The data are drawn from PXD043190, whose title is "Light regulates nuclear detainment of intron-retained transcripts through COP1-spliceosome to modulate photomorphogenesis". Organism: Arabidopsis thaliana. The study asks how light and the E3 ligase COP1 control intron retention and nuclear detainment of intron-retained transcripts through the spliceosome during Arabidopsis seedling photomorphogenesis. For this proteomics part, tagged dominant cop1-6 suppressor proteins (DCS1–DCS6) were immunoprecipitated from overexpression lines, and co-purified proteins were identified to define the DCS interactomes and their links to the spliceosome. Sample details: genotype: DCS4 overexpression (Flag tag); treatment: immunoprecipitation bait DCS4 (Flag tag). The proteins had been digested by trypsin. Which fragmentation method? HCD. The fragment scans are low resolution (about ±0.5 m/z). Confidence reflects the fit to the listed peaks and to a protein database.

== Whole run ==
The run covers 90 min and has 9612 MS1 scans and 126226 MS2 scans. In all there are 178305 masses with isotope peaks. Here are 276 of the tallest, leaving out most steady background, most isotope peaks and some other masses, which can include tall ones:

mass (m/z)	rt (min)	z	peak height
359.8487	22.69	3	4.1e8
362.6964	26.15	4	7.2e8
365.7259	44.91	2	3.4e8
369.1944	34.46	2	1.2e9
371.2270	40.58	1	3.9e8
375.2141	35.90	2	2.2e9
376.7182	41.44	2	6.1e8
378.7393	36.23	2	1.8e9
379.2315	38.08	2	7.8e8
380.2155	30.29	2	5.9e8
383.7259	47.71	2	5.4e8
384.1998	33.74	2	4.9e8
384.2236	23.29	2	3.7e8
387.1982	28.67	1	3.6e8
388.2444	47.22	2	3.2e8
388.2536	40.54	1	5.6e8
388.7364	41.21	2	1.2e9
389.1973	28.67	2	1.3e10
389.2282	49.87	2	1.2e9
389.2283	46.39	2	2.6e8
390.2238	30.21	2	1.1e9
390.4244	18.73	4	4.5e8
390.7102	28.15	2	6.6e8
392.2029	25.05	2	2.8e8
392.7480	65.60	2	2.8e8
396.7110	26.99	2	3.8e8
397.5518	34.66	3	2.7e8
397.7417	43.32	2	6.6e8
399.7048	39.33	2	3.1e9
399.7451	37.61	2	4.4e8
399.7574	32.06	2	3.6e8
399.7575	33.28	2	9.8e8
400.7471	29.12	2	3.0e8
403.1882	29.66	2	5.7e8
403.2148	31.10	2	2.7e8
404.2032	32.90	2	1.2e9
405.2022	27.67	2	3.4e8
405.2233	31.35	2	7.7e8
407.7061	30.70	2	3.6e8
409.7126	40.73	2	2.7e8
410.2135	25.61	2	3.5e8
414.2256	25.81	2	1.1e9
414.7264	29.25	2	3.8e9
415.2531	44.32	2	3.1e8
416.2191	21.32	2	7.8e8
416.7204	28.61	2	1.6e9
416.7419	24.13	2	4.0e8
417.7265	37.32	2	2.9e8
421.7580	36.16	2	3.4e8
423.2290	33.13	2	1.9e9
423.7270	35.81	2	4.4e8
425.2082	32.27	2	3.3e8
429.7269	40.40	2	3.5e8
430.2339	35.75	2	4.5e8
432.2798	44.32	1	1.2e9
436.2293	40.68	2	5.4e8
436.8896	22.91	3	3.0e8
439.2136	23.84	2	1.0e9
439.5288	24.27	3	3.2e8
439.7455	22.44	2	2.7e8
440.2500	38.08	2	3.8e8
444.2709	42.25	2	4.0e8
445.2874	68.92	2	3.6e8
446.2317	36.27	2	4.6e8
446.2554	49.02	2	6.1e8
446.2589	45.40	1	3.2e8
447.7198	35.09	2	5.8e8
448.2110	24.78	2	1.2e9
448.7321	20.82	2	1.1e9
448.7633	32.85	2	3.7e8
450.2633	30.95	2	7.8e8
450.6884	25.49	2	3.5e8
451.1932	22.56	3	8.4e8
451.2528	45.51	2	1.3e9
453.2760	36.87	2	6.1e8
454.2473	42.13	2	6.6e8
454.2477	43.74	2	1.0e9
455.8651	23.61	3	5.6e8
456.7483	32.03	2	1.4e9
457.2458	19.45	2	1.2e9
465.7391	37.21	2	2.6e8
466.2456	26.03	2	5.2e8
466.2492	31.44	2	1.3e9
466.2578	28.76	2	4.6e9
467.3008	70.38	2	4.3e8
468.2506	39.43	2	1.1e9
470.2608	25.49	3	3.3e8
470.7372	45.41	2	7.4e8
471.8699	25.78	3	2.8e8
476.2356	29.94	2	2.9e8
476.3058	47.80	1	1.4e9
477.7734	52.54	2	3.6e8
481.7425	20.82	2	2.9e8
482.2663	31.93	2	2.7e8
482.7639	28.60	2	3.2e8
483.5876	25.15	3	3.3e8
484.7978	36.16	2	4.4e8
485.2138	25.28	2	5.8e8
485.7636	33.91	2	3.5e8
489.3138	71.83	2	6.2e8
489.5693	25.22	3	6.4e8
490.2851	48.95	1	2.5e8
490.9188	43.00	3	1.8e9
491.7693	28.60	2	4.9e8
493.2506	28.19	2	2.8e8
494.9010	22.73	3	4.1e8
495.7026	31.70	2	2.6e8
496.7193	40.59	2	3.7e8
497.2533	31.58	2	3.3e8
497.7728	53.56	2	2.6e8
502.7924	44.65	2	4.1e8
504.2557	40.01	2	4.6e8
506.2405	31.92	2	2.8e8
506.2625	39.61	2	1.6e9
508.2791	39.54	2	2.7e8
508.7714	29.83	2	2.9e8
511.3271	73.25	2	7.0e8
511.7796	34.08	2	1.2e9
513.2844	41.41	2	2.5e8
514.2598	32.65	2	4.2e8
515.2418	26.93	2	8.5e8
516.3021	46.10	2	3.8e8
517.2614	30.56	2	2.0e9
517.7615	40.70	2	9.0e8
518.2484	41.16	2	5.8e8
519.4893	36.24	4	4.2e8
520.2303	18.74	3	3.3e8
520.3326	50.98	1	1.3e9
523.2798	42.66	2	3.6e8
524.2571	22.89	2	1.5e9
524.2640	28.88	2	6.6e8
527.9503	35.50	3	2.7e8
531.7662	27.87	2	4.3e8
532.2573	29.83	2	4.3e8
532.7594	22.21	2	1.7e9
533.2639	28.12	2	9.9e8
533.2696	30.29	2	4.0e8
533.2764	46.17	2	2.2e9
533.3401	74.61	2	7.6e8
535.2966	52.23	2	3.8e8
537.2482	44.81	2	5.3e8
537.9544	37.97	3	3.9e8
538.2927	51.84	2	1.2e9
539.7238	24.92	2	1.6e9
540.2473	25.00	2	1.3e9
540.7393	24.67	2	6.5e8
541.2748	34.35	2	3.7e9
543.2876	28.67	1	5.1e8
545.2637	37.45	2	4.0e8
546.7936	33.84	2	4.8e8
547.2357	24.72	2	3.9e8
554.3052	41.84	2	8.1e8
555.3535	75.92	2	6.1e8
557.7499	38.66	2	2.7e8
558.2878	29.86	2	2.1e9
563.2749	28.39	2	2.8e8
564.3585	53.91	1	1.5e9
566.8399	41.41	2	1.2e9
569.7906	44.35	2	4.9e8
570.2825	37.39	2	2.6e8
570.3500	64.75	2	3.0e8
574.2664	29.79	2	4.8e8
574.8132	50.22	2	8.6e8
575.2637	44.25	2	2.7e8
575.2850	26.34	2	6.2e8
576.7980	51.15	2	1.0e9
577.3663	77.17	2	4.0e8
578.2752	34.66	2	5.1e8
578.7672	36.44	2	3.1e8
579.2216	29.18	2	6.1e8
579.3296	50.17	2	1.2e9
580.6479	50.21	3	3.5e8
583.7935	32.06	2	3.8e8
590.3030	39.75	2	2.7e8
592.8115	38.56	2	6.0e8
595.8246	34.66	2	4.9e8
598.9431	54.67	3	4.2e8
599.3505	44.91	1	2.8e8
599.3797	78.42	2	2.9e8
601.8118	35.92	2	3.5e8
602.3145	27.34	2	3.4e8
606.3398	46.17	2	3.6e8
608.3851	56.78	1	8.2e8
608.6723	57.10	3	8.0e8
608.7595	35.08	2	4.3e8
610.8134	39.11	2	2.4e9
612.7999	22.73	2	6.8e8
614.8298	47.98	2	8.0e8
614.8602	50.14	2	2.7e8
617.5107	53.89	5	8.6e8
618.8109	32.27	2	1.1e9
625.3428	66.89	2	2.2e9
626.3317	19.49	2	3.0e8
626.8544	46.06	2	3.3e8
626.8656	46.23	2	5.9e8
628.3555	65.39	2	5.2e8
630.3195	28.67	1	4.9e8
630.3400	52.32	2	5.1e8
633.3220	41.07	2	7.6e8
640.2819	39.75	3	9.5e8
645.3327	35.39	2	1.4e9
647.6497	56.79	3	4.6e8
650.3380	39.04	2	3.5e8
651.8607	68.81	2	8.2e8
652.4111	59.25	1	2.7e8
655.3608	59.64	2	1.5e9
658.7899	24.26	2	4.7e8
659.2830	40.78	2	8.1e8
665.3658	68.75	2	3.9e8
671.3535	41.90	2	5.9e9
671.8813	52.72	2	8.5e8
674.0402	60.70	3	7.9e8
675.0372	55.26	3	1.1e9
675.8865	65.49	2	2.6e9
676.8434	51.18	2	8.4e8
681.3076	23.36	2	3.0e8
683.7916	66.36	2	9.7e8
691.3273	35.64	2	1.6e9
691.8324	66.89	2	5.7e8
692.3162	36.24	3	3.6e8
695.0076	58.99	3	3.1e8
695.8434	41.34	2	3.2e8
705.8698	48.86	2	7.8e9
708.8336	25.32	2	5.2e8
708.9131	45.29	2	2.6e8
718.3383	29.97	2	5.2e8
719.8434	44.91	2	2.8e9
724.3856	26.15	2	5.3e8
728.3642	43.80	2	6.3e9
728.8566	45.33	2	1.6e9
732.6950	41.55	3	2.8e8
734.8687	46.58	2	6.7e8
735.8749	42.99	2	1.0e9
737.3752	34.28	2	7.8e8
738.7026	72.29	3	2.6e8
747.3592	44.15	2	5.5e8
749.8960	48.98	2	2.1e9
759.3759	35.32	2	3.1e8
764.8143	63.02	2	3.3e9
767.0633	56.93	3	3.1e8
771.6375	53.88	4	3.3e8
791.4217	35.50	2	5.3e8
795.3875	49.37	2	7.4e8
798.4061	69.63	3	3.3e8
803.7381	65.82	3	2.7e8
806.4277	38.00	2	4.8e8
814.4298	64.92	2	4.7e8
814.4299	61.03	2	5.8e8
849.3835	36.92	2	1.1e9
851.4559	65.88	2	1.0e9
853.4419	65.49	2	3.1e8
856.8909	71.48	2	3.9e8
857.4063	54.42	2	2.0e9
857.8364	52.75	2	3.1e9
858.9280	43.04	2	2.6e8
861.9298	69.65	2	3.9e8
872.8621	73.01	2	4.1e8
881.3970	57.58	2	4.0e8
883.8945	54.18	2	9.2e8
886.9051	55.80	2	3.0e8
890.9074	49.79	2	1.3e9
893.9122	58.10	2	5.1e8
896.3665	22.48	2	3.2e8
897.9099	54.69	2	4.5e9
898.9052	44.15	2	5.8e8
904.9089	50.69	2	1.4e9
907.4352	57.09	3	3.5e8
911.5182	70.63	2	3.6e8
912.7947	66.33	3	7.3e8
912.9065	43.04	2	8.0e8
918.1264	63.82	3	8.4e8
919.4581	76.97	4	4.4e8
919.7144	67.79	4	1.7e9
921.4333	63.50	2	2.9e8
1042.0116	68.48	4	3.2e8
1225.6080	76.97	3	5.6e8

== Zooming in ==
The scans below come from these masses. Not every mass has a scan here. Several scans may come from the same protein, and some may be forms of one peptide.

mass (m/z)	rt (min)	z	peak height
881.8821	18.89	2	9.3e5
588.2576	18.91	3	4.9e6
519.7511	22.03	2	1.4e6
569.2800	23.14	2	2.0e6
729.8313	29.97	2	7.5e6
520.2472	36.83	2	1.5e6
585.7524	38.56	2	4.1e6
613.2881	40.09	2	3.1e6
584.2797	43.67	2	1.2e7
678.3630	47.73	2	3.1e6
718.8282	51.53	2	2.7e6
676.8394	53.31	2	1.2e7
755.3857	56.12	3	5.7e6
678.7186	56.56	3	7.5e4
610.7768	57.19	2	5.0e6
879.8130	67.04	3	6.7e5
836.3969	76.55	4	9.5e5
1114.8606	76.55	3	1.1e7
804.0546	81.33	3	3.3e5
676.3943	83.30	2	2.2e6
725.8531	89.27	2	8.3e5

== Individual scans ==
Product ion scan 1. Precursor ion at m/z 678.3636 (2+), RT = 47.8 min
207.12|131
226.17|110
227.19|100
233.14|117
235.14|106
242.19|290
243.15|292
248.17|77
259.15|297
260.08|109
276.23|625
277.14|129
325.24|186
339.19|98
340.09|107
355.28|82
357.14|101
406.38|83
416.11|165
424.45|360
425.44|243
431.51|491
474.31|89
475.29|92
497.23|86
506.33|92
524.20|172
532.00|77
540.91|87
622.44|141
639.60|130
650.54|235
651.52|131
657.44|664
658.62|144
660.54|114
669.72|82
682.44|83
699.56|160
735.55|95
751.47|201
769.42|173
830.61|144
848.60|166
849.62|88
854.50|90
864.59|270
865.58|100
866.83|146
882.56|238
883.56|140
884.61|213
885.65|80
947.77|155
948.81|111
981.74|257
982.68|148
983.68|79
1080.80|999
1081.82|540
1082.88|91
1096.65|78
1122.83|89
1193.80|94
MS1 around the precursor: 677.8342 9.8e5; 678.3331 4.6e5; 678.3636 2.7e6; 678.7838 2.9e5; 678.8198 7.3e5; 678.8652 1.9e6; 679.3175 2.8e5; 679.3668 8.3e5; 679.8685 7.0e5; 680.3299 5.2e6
Peak annotations:
y2 233.14
y4 431.51
y6 657.44
y8 884.61
y10 1080.80
y10++ 540.91
b2 276.23
b6 699.56
y10-H2O++ 532.00
b2-NH3 259.15
b3-H2O 355.28
b6-NH3 682.44
a2 248.17
precursor-H2O++ 669.72
y6 M+1 658.62
y8 M+1 885.65
y10 M+1 1081.82
First choice: FQPVKVPEPTVD [0.99]
Protein: Chaperone protein ClpC1, chloroplastic (CLPC1, Q9FI56)

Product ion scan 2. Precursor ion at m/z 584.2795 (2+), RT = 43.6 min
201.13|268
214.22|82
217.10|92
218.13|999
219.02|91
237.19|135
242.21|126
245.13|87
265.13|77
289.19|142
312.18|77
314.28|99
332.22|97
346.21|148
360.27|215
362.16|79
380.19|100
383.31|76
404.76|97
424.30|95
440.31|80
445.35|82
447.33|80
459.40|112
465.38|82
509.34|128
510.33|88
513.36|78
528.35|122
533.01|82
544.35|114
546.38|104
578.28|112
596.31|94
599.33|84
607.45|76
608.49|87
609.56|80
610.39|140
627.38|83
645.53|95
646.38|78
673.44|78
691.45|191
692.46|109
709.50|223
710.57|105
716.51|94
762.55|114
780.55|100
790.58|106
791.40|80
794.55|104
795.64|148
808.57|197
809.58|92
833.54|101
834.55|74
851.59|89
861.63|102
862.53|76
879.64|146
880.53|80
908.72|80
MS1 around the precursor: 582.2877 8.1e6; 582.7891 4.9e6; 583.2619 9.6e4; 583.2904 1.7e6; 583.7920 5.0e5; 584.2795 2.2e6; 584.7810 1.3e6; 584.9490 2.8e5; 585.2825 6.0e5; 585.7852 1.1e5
Peak annotations:
y2 218.13
y3 289.19
y4 360.27
y5 459.40
b2 265.13
b3 380.19
b4 509.34
b5 596.31
b6 709.50
b7 808.57
b8 879.64
b3-H2O 362.16
b5-H2O 578.28
b6-H2O 691.45
b7-H2O 790.58
a2 237.19
b6-H2O M+1 692.46
b6 M+1 710.57
b7 M+1 809.58
b8 M+1 880.53
First choice: YTDESLVAAAQ [0.99]
Protein: Chaperone protein ClpC1, chloroplastic (CLPC1, Q9FI56)

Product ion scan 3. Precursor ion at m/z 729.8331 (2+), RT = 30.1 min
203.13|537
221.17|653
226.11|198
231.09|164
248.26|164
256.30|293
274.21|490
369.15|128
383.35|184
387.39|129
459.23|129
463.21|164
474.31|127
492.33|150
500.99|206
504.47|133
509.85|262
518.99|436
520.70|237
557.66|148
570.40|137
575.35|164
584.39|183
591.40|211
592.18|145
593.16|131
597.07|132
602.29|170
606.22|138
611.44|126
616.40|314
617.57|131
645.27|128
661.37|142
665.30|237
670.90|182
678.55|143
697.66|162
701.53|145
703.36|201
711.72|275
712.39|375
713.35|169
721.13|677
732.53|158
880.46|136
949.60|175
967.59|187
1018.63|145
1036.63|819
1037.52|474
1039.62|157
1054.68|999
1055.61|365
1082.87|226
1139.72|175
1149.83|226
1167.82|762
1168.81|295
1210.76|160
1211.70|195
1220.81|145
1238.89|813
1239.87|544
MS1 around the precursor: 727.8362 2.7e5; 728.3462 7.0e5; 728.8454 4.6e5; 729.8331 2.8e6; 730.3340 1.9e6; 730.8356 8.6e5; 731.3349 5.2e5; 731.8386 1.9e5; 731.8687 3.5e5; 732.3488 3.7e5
Peak annotations:
y2 221.17
y5 492.33
b2 226.11
b5 591.40
b6 678.55
b8 880.46
b9 967.59
b10 1054.68
b11 1167.82
b12 1238.89
y4-H2O 387.39
b6-NH3 661.37
b9-H2O 949.60
b10-H2O 1036.63
b11-H2O 1149.83
b12-H2O 1220.81
precursor-H2O++ 721.13
b10-H2O M+1 1037.52
b10 M+1 1055.61
b11 M+1 1168.81
b12 M+1 1239.87
First choice: KPSYDSDSSSLATT [0.99]
Protein: 1,4-alpha-glucan-branching enzyme 2-1, chloroplastic/amyloplastic (SBE2.1, O23647)

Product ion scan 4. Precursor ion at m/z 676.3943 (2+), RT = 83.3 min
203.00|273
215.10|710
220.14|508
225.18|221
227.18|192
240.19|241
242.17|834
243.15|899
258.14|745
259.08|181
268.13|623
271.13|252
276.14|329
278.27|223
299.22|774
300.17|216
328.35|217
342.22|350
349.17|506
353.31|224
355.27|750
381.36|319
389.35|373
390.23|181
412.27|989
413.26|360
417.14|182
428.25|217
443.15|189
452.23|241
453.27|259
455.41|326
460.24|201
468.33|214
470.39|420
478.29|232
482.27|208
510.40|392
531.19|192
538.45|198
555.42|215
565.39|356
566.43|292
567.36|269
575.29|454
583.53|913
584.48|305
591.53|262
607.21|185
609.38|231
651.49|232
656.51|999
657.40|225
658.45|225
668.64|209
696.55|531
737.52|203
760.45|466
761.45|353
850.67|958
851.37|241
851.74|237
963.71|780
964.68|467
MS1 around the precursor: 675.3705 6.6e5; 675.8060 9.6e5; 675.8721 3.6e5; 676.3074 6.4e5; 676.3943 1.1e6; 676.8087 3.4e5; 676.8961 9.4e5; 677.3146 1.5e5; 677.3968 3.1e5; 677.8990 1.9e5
Peak annotations:
y3 276.14
y4 389.35
y7 656.51
b2 242.17
b3 355.27
b4 468.33
b5 583.53
b6 696.55
b8 850.67
b9 963.71
b2-NH3 225.18
a5 555.42
b5 M+1 584.48
y7 M+1 657.40
b9 M+1 964.68
First choice: IQLLDLPGIIEGA [0.99]
Protein: Developmentally-regulated G-protein 3 (DRG3, Q9SVA6) (or a close relative)

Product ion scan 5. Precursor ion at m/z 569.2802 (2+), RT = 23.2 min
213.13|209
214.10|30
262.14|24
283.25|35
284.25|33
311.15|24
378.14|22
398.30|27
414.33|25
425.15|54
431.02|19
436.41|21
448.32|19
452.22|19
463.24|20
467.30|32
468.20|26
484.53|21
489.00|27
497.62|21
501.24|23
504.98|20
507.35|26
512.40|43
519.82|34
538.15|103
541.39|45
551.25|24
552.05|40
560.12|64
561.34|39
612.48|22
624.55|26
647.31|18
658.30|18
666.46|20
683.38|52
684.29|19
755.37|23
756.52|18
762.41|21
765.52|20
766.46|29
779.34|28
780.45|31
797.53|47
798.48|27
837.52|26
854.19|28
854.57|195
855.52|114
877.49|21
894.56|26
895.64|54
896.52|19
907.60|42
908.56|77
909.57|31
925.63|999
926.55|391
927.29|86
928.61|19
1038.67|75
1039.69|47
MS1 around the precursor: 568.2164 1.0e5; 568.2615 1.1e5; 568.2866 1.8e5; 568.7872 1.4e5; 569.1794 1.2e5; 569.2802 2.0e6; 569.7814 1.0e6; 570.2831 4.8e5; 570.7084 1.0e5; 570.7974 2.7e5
Peak annotations:
y2 262.14
y4 512.40
y6 683.38
y7 797.53
y8 854.57
y9 925.63
y10 1038.67
b2 213.13
y6-NH3 666.46
y7-NH3 780.45
y8-NH3 837.52
y9-H2O 907.60
y9-NH3 908.56
y6 M+1 684.29
y7 M+1 798.48
y8 M+1 855.52
y9-NH3 M+1 909.57
y9 M+1 926.55
y10 M+1 1039.69
First choice: VIAGNNGSYDK [0.99]
Protein: 1,4-alpha-glucan-branching enzyme 2-1, chloroplastic/amyloplastic (SBE2.1, O23647)

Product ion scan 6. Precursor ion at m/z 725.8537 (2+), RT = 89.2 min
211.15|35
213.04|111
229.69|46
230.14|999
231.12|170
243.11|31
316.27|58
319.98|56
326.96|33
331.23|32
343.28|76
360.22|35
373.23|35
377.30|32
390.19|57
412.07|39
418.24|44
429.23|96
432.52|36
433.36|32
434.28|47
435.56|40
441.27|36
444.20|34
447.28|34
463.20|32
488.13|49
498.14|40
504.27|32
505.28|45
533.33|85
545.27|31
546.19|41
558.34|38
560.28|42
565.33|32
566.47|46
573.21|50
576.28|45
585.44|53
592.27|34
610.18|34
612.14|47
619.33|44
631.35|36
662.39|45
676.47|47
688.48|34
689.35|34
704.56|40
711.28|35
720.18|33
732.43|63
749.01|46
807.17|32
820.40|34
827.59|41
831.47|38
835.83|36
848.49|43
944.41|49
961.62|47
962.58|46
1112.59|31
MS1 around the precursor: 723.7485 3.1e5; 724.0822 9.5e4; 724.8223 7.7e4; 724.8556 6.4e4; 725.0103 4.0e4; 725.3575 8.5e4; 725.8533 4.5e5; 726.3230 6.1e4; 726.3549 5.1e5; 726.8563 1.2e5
Peak annotations:
y3 343.28
y6 732.43
b3 377.30
b4 434.28
b5 533.33
b7 848.49
b8 961.62
y5-H2O 585.44
b2-NH3 213.04
b3-NH3 360.22
b7-NH3 831.47
b8-NH3 944.41
a5 505.28
a7 820.40
y2 or b2 230.14
First choice: NDFGVWEIFLPN [0.99]
Protein: 1,4-alpha-glucan-branching enzyme 2-1, chloroplastic/amyloplastic (SBE2.1, O23647)

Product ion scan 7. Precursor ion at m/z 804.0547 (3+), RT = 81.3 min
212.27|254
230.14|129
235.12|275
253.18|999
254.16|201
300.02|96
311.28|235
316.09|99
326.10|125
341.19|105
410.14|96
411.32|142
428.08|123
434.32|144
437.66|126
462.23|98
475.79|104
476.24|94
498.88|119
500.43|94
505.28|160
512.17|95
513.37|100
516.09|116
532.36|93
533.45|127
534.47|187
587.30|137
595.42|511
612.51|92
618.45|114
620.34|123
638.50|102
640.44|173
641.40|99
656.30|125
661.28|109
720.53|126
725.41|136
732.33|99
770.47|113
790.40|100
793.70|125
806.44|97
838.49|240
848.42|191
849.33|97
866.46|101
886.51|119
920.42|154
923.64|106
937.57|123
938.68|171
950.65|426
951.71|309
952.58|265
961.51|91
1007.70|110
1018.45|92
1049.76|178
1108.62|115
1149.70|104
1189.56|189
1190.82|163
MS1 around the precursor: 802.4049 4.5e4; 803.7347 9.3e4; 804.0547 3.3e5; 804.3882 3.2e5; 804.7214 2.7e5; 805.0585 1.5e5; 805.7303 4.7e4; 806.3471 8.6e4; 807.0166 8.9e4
Relative to scan 6, the neutral mass is about 959.45 Da heavier. Shared peaks include scan 6's b4, b5, b7 and b8.
Peak annotations:
y2 253.18
y5 534.47
y6++ 311.28
y12 1189.56
y12++ 595.42
y14++ 725.41
b2 230.14
b4 434.32
b5 533.45
b7 848.42
b8 961.51
b9 1108.62
b7 M+1 849.33
First choice: NDFGVWEIFLPNNADGSPAIPH [0.99]
Protein: 1,4-alpha-glucan-branching enzyme 2-1, chloroplastic/amyloplastic (SBE2.1, O23647)

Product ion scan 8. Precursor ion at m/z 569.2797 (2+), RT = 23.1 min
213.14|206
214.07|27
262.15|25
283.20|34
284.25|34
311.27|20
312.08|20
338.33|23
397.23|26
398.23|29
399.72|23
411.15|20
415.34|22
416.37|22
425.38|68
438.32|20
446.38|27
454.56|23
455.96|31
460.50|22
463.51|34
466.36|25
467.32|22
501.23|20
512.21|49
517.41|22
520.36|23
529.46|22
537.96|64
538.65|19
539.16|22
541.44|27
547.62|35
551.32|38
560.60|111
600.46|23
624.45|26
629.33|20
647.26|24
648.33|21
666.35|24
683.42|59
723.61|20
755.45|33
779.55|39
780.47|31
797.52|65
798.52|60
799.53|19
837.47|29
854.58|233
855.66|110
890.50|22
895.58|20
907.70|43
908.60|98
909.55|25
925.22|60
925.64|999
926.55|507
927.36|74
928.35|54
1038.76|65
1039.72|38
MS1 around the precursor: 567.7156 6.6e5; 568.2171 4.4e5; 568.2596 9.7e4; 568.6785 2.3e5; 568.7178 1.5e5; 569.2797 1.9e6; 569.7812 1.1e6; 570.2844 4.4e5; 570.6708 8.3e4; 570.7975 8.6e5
The same precursor as scan 5 and at about the same time. Recurring here: that scan's b2, y2, y6, y7, y8, y9 and y10.
Peak annotations:
y2 262.15
y3 425.38
y6 683.42
y7 797.52
y8 854.58
y9 925.64
y10 1038.76
b2 213.14
b3 284.25
y7-H2O 779.55
y8-NH3 837.47
y9-NH3 908.60
precursor-H2O++ 560.60
y8 M+1 855.66
y9-NH3 M+1 909.55
y9 M+1 926.55
y10 M+1 1039.72
First choice: VIAGNNGSYDK [0.99]
Protein: 1,4-alpha-glucan-branching enzyme 2-1, chloroplastic/amyloplastic (SBE2.1, O23647)

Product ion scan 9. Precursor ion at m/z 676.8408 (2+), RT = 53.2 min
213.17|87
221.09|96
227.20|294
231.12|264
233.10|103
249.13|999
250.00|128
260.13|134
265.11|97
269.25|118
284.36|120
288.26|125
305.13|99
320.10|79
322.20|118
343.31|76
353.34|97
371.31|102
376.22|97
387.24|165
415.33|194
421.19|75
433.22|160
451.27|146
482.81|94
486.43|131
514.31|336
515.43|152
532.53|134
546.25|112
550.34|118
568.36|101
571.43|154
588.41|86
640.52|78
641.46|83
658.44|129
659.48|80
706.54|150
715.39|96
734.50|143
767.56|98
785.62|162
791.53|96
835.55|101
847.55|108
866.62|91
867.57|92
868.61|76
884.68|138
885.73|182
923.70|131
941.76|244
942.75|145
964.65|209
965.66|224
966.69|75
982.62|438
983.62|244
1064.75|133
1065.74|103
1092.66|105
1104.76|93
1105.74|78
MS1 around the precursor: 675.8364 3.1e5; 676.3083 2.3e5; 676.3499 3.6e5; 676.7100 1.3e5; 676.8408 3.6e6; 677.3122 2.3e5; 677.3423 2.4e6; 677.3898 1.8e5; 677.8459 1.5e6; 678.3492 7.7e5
Peak annotations:
y2 249.13
y5 568.36
y8 885.73
y9 982.62
b2 227.20
b3 284.36
b4 371.31
b8 785.62
b9 884.68
b10 941.76
b11 1104.76
y9-H2O 964.65
b4-H2O 353.34
b8-H2O 767.56
b9-H2O 866.62
b10-H2O 923.70
a4 343.31
b10 M+1 942.75
y9 M+1 983.62
b11 M+1 1105.74
First choice: LIGSPPGYVGYTE [0.99]
Protein: Chaperone protein ClpC1, chloroplastic (CLPC1, Q9FI56) (or a close relative)

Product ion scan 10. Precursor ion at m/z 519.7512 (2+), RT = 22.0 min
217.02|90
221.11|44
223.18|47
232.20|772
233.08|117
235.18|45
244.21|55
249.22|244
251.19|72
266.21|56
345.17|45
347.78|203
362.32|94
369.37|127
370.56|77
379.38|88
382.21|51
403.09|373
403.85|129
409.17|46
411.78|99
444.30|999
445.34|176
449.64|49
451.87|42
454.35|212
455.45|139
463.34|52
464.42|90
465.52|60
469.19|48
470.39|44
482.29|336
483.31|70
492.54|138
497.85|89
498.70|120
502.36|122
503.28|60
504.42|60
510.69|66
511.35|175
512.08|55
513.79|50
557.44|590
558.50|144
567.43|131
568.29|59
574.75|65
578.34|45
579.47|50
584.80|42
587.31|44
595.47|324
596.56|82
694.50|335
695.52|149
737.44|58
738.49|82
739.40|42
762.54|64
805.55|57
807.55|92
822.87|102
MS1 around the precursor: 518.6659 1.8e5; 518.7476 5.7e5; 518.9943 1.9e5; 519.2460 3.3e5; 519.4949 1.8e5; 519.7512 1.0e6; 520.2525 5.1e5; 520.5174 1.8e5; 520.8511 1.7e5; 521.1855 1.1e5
Peak annotations:
y2 232.20
y4 444.30
y5 557.44
y6 694.50
y6++ 347.78
y7++ 411.78
b3 345.17
b4 482.29
b5 595.47
b7 807.55
y7-NH3 805.55
b5-NH3 578.34
a4 454.35
a5 567.43
y4 M+1 445.34
b4 M+1 483.31
y5 M+1 558.50
b5 M+1 596.56
y6 M+1 695.52
First choice: TDQHLPDGR [0.99]
Protein: 1,4-alpha-glucan-branching enzyme 2-1, chloroplastic/amyloplastic (SBE2.1, O23647)

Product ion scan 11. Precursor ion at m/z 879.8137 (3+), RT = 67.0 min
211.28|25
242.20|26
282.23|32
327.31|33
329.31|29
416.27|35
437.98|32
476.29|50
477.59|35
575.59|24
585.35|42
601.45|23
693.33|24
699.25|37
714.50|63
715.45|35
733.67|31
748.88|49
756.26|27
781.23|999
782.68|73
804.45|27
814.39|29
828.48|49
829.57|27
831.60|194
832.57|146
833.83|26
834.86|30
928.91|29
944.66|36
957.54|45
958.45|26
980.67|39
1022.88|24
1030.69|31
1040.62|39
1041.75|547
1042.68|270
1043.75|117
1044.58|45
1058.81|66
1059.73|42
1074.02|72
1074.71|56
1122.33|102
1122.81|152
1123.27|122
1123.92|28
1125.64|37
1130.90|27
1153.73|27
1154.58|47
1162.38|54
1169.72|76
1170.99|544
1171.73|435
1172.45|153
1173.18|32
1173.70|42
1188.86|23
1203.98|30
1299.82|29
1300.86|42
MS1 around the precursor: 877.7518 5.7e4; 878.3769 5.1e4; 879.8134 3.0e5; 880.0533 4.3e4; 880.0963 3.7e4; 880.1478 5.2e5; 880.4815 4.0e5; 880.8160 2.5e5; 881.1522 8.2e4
Peak annotations:
y3 329.31
y4 476.29
y7 831.60
y8 944.66
y9 1041.75
y10 1169.72
y17++ 980.67
y20++ 1122.33
y21++ 1170.99
y21+++ 781.23
b11 1125.64
y9 M+1 1042.68
First choice: ALIPPSVGYINETLKPIPEEFGPR [0.99]
Protein: Peptidyl-prolyl cis-trans isomerase FKBP16-1, chloroplastic (FKBP16-1, Q944B0)

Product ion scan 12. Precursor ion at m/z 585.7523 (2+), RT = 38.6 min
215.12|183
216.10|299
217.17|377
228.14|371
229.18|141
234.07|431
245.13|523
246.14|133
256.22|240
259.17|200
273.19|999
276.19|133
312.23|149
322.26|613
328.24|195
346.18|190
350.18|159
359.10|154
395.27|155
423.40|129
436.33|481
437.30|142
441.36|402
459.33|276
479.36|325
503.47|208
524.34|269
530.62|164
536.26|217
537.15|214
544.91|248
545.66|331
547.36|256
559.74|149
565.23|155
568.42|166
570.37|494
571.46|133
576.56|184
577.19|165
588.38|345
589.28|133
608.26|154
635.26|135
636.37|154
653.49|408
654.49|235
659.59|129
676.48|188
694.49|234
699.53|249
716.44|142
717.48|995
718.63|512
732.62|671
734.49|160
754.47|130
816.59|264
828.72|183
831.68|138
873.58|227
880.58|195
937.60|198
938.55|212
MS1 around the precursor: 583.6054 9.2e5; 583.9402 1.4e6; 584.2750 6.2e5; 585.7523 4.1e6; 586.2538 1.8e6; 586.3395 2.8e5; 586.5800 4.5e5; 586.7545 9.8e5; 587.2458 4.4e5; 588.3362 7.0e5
Peak annotations:
y2 234.07
b2 245.13
b3 346.18
b4 459.33
b5 588.38
b6 717.48
b7 880.58
b8 937.60
b3-H2O 328.24
b4-H2O 441.36
b5-H2O 570.37
a2 217.17
b5-H2O M+1 571.46
b5 M+1 589.28
b6 M+1 718.63
First choice: M[+15.9949]PTLEEYGTN [0.99]
Protein: Chaperone protein ClpC1, chloroplastic (CLPC1, Q9FI56) (or a close relative)

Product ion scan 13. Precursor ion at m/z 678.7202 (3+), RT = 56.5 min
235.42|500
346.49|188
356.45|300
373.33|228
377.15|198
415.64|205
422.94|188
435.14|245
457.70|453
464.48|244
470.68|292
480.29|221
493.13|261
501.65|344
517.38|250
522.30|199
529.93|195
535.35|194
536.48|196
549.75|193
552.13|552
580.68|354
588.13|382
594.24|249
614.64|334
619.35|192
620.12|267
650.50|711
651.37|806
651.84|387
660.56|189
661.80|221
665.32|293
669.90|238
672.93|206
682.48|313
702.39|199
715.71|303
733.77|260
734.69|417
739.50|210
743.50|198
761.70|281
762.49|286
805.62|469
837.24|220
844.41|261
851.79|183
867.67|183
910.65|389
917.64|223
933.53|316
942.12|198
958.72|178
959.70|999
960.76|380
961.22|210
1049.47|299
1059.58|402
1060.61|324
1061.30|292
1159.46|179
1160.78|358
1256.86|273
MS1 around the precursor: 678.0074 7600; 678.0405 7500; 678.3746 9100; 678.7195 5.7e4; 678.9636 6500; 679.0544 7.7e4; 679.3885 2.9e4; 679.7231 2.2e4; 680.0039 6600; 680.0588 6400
Peak annotations:
y3 373.33
y4 501.65
y5 614.64
y6 715.71
y7++ 422.94
y8 959.70
y10++ 580.68
y11 1256.86
b12++ 660.56
b7-NH3 761.70
b9-H2O 958.72
precursor-H2O+++ 672.93
y8 M+1 960.76
First choice: QPVKVPEPTVDETIQILK [0.99]
Protein: Chaperone protein ClpC1, chloroplastic (CLPC1, Q9FI56)

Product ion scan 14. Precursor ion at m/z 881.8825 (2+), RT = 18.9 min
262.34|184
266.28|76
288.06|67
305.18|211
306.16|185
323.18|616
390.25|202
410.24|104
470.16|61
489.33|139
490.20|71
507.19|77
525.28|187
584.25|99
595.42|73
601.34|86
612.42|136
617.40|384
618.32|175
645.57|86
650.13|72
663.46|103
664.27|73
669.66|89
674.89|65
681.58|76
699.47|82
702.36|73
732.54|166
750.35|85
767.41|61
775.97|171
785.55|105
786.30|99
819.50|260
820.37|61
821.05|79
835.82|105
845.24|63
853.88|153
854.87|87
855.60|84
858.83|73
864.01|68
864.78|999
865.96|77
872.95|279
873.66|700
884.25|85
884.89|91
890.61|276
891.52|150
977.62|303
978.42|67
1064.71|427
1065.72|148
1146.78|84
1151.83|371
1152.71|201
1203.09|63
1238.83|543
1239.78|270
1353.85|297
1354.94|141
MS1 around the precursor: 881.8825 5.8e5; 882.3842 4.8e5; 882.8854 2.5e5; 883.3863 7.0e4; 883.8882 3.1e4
Peak annotations:
y2 262.34
y3 390.25
y4 489.33
y5 617.40
y6 732.54
y7 819.50
y8 890.61
y9 977.62
y10 1064.71
y11 1151.83
y12 1238.83
y13 1353.85
b3 323.18
b4 410.24
b5 525.28
b6 612.42
b7 699.47
b12 1146.78
b3-H2O 305.18
b6-NH3 595.42
b7-H2O 681.58
b9-H2O 855.60
precursor-H2O++ 872.95
y5 M+1 618.32
y7 M+1 820.37
y8 M+1 891.52
y9 M+1 978.42
y10 M+1 1065.72
y11 M+1 1152.71
y12 M+1 1239.78
y13 M+1 1354.94
First choice: GHQSDSSSSASDQVQSR [0.99]
Protein: 1,4-alpha-glucan-branching enzyme 2-1, chloroplastic/amyloplastic (SBE2.1, O23647)

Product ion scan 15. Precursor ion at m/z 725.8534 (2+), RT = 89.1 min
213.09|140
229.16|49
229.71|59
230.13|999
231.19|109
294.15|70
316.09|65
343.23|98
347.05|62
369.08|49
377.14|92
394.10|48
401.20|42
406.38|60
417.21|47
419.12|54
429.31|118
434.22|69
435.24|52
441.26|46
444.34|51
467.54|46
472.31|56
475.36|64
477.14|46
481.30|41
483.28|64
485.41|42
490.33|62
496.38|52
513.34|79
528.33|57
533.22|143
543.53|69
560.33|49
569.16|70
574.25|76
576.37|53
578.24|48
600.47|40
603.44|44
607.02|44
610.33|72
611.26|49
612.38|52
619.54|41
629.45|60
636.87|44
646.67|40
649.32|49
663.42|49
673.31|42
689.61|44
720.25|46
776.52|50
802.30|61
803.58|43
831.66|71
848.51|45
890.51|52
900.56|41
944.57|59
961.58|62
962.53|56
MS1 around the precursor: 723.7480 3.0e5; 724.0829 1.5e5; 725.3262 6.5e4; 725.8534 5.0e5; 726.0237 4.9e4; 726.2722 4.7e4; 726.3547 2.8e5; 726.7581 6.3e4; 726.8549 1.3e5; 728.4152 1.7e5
Same precursor as scan 6 and at about the same time. The peaks in common include that scan's b3, b4, b5, b7, b8 and y3.
Peak annotations:
y3 343.23
y4 490.33
y5 603.44
b3 377.14
b4 434.22
b5 533.22
b7 848.51
b8 961.58
y4-H2O 472.31
y7-H2O 900.56
b4-NH3 417.21
b2-NH3 or y2-NH3 213.09
y2 or b2 230.13
First choice: NDFGVWEIFLPN [0.99]
Protein: 1,4-alpha-glucan-branching enzyme 2-1, chloroplastic/amyloplastic (SBE2.1, O23647)

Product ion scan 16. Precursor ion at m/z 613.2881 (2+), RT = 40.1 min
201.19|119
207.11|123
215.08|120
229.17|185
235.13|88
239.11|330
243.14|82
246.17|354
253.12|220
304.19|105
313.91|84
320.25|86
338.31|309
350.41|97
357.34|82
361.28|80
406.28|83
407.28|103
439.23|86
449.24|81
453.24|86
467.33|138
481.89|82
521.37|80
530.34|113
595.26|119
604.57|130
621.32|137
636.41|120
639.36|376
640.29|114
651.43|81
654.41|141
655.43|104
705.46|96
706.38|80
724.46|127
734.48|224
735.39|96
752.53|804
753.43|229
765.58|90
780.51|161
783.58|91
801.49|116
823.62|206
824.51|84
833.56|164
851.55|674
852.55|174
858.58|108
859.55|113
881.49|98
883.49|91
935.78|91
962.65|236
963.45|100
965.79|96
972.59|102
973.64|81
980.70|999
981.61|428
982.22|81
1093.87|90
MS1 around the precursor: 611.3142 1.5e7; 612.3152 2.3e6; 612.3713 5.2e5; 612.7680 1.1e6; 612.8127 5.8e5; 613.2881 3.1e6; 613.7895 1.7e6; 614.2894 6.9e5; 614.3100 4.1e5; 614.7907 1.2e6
Peak annotations:
y2 246.17
b2 201.19
b3 338.31
b4 467.33
b6 639.36
b7 752.53
b8 851.55
b9 980.70
y3-H2O 357.34
b3-H2O 320.25
b4-H2O 449.24
b6-H2O 621.32
b7-H2O 734.48
b8-H2O 833.56
b9-H2O 962.65
precursor-H2O++ 604.57
b6 M+1 640.29
b7-H2O M+1 735.39
b7 M+1 753.43
b8 M+1 852.55
b9-H2O M+1 963.45
b9 M+1 981.61
First choice: EAHEGDLVELN [0.99]
Protein: Peptidyl-prolyl cis-trans isomerase FKBP16-1, chloroplastic (FKBP16-1, Q944B0)

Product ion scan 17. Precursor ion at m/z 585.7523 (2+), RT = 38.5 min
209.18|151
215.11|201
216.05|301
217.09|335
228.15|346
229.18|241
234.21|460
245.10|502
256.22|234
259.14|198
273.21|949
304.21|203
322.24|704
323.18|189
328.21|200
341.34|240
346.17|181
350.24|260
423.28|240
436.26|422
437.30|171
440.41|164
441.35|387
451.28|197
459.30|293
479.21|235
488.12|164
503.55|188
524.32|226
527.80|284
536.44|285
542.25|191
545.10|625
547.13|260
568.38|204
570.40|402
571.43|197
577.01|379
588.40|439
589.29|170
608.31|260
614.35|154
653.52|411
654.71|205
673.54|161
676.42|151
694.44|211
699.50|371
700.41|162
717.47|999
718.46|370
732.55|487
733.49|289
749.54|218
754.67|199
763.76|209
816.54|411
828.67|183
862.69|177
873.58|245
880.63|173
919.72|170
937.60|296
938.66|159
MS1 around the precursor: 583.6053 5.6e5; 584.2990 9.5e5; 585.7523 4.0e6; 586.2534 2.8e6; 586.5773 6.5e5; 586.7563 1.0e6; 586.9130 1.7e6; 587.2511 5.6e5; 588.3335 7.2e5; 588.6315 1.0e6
The same precursor as scan 12 and at about the same time. The peaks in common include that scan's b2, b3, b4, b5, b6, b8 and y2.
Peak annotations:
y2 234.21
b2 245.10
b3 346.17
b4 459.30
b5 588.40
b6 717.47
b8 937.60
b3-H2O 328.21
b4-H2O 441.35
b5-H2O 570.40
precursor-H2O++ 577.01
b5-H2O M+1 571.43
b5 M+1 589.29
b6 M+1 718.46
b8 M+1 938.66
First choice: M[+15.9949]PTLEEYGTN [0.99]
Protein: Chaperone protein ClpC1, chloroplastic (CLPC1, Q9FI56) (or a close relative)

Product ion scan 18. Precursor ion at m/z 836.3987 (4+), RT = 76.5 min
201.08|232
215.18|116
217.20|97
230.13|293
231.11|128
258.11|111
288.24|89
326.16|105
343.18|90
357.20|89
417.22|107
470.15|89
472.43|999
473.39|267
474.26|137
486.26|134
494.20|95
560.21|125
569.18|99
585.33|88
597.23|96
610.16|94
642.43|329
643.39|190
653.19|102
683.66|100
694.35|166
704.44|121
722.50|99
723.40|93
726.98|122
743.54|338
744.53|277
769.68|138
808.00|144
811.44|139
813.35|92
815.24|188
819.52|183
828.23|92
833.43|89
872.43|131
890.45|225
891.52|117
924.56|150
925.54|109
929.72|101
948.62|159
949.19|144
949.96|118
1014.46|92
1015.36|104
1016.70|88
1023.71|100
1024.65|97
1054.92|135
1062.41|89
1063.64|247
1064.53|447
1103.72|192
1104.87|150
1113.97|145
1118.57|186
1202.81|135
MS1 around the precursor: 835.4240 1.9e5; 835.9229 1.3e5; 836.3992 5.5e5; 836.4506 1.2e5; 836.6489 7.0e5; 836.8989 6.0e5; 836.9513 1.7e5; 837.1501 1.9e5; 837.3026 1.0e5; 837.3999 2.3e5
Peak annotations:
y4 472.43
y5 585.33
y6 642.43
y7 743.54
y8 929.72
y9 1016.70
y10 1103.72
y11 1202.81
y13++ 726.98
y17++ 948.62
y19++ 1063.64
b3 288.24
b4 417.22
b7 704.44
b8 833.43
b9 890.45
b11 1118.57
b19++ 1014.46
b9-H2O 872.43
y4 M+1 473.39
b9 M+1 891.52
y10 M+1 1104.87
First choice: AESETGEEGPMVTESDIQHIVSSWTGIPVEK [0.99]
Protein: Chaperone protein ClpC1, chloroplastic (CLPC1, Q9FI56)

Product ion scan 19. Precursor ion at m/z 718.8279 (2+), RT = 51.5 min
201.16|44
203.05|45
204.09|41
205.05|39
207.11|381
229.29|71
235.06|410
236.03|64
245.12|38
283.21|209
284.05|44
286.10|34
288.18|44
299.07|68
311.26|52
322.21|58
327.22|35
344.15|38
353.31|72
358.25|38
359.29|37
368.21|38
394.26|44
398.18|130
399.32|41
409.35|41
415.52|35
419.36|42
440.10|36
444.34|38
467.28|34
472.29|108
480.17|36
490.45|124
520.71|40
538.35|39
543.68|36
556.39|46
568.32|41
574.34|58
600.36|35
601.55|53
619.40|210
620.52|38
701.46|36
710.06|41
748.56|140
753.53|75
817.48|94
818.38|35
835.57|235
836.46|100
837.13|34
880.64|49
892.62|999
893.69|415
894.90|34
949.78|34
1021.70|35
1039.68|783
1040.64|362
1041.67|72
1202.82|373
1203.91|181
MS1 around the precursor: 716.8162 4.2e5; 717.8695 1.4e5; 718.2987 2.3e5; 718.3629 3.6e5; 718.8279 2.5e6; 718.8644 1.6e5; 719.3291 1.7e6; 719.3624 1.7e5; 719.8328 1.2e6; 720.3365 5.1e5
Peak annotations:
y3 419.36
y4 490.45
y5 619.40
y6 748.56
y7 835.57
y8 892.62
y9 1039.68
y10 1202.82
b3 398.18
y4-H2O 472.29
y5-H2O 601.55
y7-H2O 817.48
y9-H2O 1021.70
a2 207.11
a5 574.34
precursor-H2O++ 710.06
b3 M+1 399.32
y5 M+1 620.52
y7 M+1 836.46
y8 M+1 893.69
y9 M+1 1040.64
y10 M+1 1203.91
First choice: AYYFGSEEAMIR [0.99]
Protein: Chaperone protein ClpC1, chloroplastic (CLPC1, Q9FI56) (or a close relative)

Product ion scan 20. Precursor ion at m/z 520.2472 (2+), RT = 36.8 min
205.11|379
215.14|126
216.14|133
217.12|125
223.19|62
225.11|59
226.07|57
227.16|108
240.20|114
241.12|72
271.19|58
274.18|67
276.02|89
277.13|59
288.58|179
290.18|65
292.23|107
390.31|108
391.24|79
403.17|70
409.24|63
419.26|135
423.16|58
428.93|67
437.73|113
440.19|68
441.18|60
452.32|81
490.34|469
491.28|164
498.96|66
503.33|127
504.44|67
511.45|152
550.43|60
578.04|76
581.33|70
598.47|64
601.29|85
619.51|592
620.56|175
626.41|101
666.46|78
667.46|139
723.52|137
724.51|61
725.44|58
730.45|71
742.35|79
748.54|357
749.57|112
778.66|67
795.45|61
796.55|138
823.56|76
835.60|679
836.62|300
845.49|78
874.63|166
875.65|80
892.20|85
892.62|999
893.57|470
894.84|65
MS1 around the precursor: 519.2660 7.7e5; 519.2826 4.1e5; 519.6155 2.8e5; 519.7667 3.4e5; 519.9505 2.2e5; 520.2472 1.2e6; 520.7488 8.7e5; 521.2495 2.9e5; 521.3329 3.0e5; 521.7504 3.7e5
Relative to scan 19, the neutral mass is about 397.16 Da lighter. The peaks in common include that scan's y3, y4, y5, y6, y7 and y8.
Peak annotations:
y2 288.58
y3 419.26
y4 490.34
y5 619.51
y6 748.54
y7 835.60
y8 892.62
b2 205.11
b3 292.23
b5 550.43
y6-H2O 730.45
y8-H2O 874.63
b3-H2O 274.18
precursor-H2O++ 511.45
y4 M+1 491.28
y5 M+1 620.56
y6 M+1 749.57
y7 M+1 836.62
y8 M+1 893.57
First choice: FGSEEAMIR [0.99]
Protein: Chaperone protein ClpC1, chloroplastic (CLPC1, Q9FI56) (or a close relative)

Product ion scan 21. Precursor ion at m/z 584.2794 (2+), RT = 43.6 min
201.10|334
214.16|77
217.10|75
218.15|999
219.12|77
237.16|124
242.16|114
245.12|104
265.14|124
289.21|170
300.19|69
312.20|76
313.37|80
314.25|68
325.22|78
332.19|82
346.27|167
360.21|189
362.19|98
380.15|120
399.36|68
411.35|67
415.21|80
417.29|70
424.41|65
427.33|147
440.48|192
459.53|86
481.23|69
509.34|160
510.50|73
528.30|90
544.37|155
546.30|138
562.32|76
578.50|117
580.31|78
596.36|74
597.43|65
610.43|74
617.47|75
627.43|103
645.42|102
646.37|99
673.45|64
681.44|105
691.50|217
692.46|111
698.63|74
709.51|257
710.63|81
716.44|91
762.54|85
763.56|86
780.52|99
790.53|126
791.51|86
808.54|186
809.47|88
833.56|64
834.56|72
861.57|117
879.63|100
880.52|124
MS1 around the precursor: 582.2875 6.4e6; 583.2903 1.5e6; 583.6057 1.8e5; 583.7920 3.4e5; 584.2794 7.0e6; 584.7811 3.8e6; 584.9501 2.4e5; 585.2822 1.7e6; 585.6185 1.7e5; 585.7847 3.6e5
The same precursor as scan 2 and at about the same time. The peaks in common include scan 2's b2, b3, b4, b5, b7, y2, y3 and y4.
Peak annotations:
y2 218.15
y3 289.21
y4 360.21
b2 265.14
b3 380.15
b4 509.34
b5 596.36
b7 808.54
y2-NH3 201.10
b3-H2O 362.19
a2 237.16
a4 481.23
b4 M+1 510.50
b7 M+1 809.47
First choice: YTDESLVAAAQ [0.99]
Protein: Chaperone protein ClpC1, chloroplastic (CLPC1, Q9FI56)

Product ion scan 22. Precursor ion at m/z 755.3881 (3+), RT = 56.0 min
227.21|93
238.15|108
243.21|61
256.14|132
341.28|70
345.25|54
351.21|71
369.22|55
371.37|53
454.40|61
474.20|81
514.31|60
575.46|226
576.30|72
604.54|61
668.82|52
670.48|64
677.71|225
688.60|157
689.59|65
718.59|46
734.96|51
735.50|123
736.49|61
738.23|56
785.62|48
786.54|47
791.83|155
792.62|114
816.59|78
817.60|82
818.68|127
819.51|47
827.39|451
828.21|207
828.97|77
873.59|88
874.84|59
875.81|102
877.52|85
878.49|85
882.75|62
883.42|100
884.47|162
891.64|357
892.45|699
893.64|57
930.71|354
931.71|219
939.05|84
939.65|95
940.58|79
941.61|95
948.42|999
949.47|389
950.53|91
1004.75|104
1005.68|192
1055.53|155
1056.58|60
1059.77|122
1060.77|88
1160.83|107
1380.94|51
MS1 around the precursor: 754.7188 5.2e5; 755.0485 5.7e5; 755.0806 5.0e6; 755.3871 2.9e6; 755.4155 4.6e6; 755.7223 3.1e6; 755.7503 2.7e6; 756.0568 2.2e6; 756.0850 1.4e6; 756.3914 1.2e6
Relative to scan 9, the neutral mass is about 911.48 Da heavier. Shared peaks include scan 9's b2, b4, b8 and b10. Shifted by that mass: that scan's y2 to 1160.83 (y11 here).
Peak annotations:
y5 575.46
y6 688.60
y7 816.59
y8 873.59
y9 930.71
y10 1059.77
y11 1160.83
y13 1380.94
b2 227.21
b4 371.37
b8 785.62
b10 941.61
y6-H2O 670.48
b7-H2O 604.54
y5 M+1 576.30
y6 M+1 689.59
y9 M+1 931.71
y10 M+1 1060.77
First choice: LIGSPPGYVGYTEGGQLTEAVR [0.99]
Protein: Chaperone protein ClpC1, chloroplastic (CLPC1, Q9FI56) (or a close relative)

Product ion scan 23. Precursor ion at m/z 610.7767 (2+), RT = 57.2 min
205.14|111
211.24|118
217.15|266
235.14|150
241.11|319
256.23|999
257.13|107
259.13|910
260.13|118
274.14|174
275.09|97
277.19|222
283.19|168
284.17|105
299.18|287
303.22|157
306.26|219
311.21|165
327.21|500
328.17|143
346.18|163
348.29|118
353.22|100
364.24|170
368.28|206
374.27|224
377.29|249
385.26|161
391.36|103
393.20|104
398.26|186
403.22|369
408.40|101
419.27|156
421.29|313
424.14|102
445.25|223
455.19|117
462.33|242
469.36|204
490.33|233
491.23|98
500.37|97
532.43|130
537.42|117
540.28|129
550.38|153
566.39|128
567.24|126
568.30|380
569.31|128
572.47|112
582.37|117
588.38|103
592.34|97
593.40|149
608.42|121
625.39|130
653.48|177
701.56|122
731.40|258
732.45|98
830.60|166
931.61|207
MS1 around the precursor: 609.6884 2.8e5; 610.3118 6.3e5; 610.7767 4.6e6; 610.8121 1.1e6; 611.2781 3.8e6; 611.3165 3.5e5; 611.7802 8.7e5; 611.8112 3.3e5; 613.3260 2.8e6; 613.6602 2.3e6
Peak annotations:
y2 277.19
y3 364.24
y4 421.29
y5 568.30
y6 731.40
b3 256.23
b4 327.21
b5 490.33
b6 653.48
y2-H2O 259.13
y3-H2O 346.18
y4-H2O 403.22
b5 M+1 491.23
y5 M+1 569.31
y6 M+1 732.45
First choice: ALAAYYFGSEE [0.99]
Protein: Chaperone protein ClpC1, chloroplastic (CLPC1, Q9FI56) (or a close relative)

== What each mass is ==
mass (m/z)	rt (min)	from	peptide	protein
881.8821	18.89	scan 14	GHQSDSSSSASDQVQSR	SBE2.1
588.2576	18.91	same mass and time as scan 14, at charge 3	GHQSDSSSSASDQVQSR	SBE2.1
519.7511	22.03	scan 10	TDQHLPDGR	SBE2.1
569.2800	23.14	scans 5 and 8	VIAGNNGSYDK	SBE2.1
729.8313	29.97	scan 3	KPSYDSDSSSLATT	SBE2.1
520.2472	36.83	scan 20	FGSEEAMIR	CLPC1 (or a close relative)
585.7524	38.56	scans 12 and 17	M[+15.9949]PTLEEYGTN	CLPC1 (or a close relative)
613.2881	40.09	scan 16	EAHEGDLVELN	FKBP16-1
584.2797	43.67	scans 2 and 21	YTDESLVAAAQ	CLPC1
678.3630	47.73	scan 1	FQPVKVPEPTVD	CLPC1
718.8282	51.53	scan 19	AYYFGSEEAMIR	CLPC1 (or a close relative)
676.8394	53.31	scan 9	LIGSPPGYVGYTE	CLPC1 (or a close relative)
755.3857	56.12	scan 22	LIGSPPGYVGYTEGGQLTEAVR	CLPC1 (or a close relative)
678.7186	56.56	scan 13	QPVKVPEPTVDETIQILK	CLPC1
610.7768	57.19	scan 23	ALAAYYFGSEE	CLPC1 (or a close relative)
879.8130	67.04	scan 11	ALIPPSVGYINETLKPIPEEFGPR	FKBP16-1
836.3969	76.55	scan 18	AESETGEEGPMVTESDIQHIVSSWTGIPVEK	CLPC1
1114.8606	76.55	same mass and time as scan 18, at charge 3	AESETGEEGPMVTESDIQHIVSSWTGIPVEK	CLPC1
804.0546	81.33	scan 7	NDFGVWEIFLPNNADGSPAIPH	SBE2.1
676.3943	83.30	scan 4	IQLLDLPGIIEGA	DRG3 (or a close relative)
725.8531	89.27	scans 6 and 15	NDFGVWEIFLPN	SBE2.1

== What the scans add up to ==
- Scans 1, 2, 9, 12, 13, 17, 18, 19, 20, 21, 22 and 23: 10 peptides of Chaperone protein ClpC1, chloroplastic (CLPC1, Q9FI56). These scans cover residues 254-263, 428-446, 460-470, 560-590, 657-671 and 686-707 of its 929 residues. 6 of the peptides could also come from a close relative.
- Scans 3, 5, 6, 7, 8, 10, 14 and 15: 6 peptides of 1,4-alpha-glucan-branching enzyme 2-1, chloroplastic/amyloplastic (SBE2.1, O23647). These scans cover residues 54-67, 74-90, 245-266 and 682-701 of its 858 residues.
- Scans 11 and 16: 2 peptides of Peptidyl-prolyl cis-trans isomerase FKBP16-1, chloroplastic (FKBP16-1, Q944B0). These scans cover residues 100-110 and 163-186 of its 207 residues.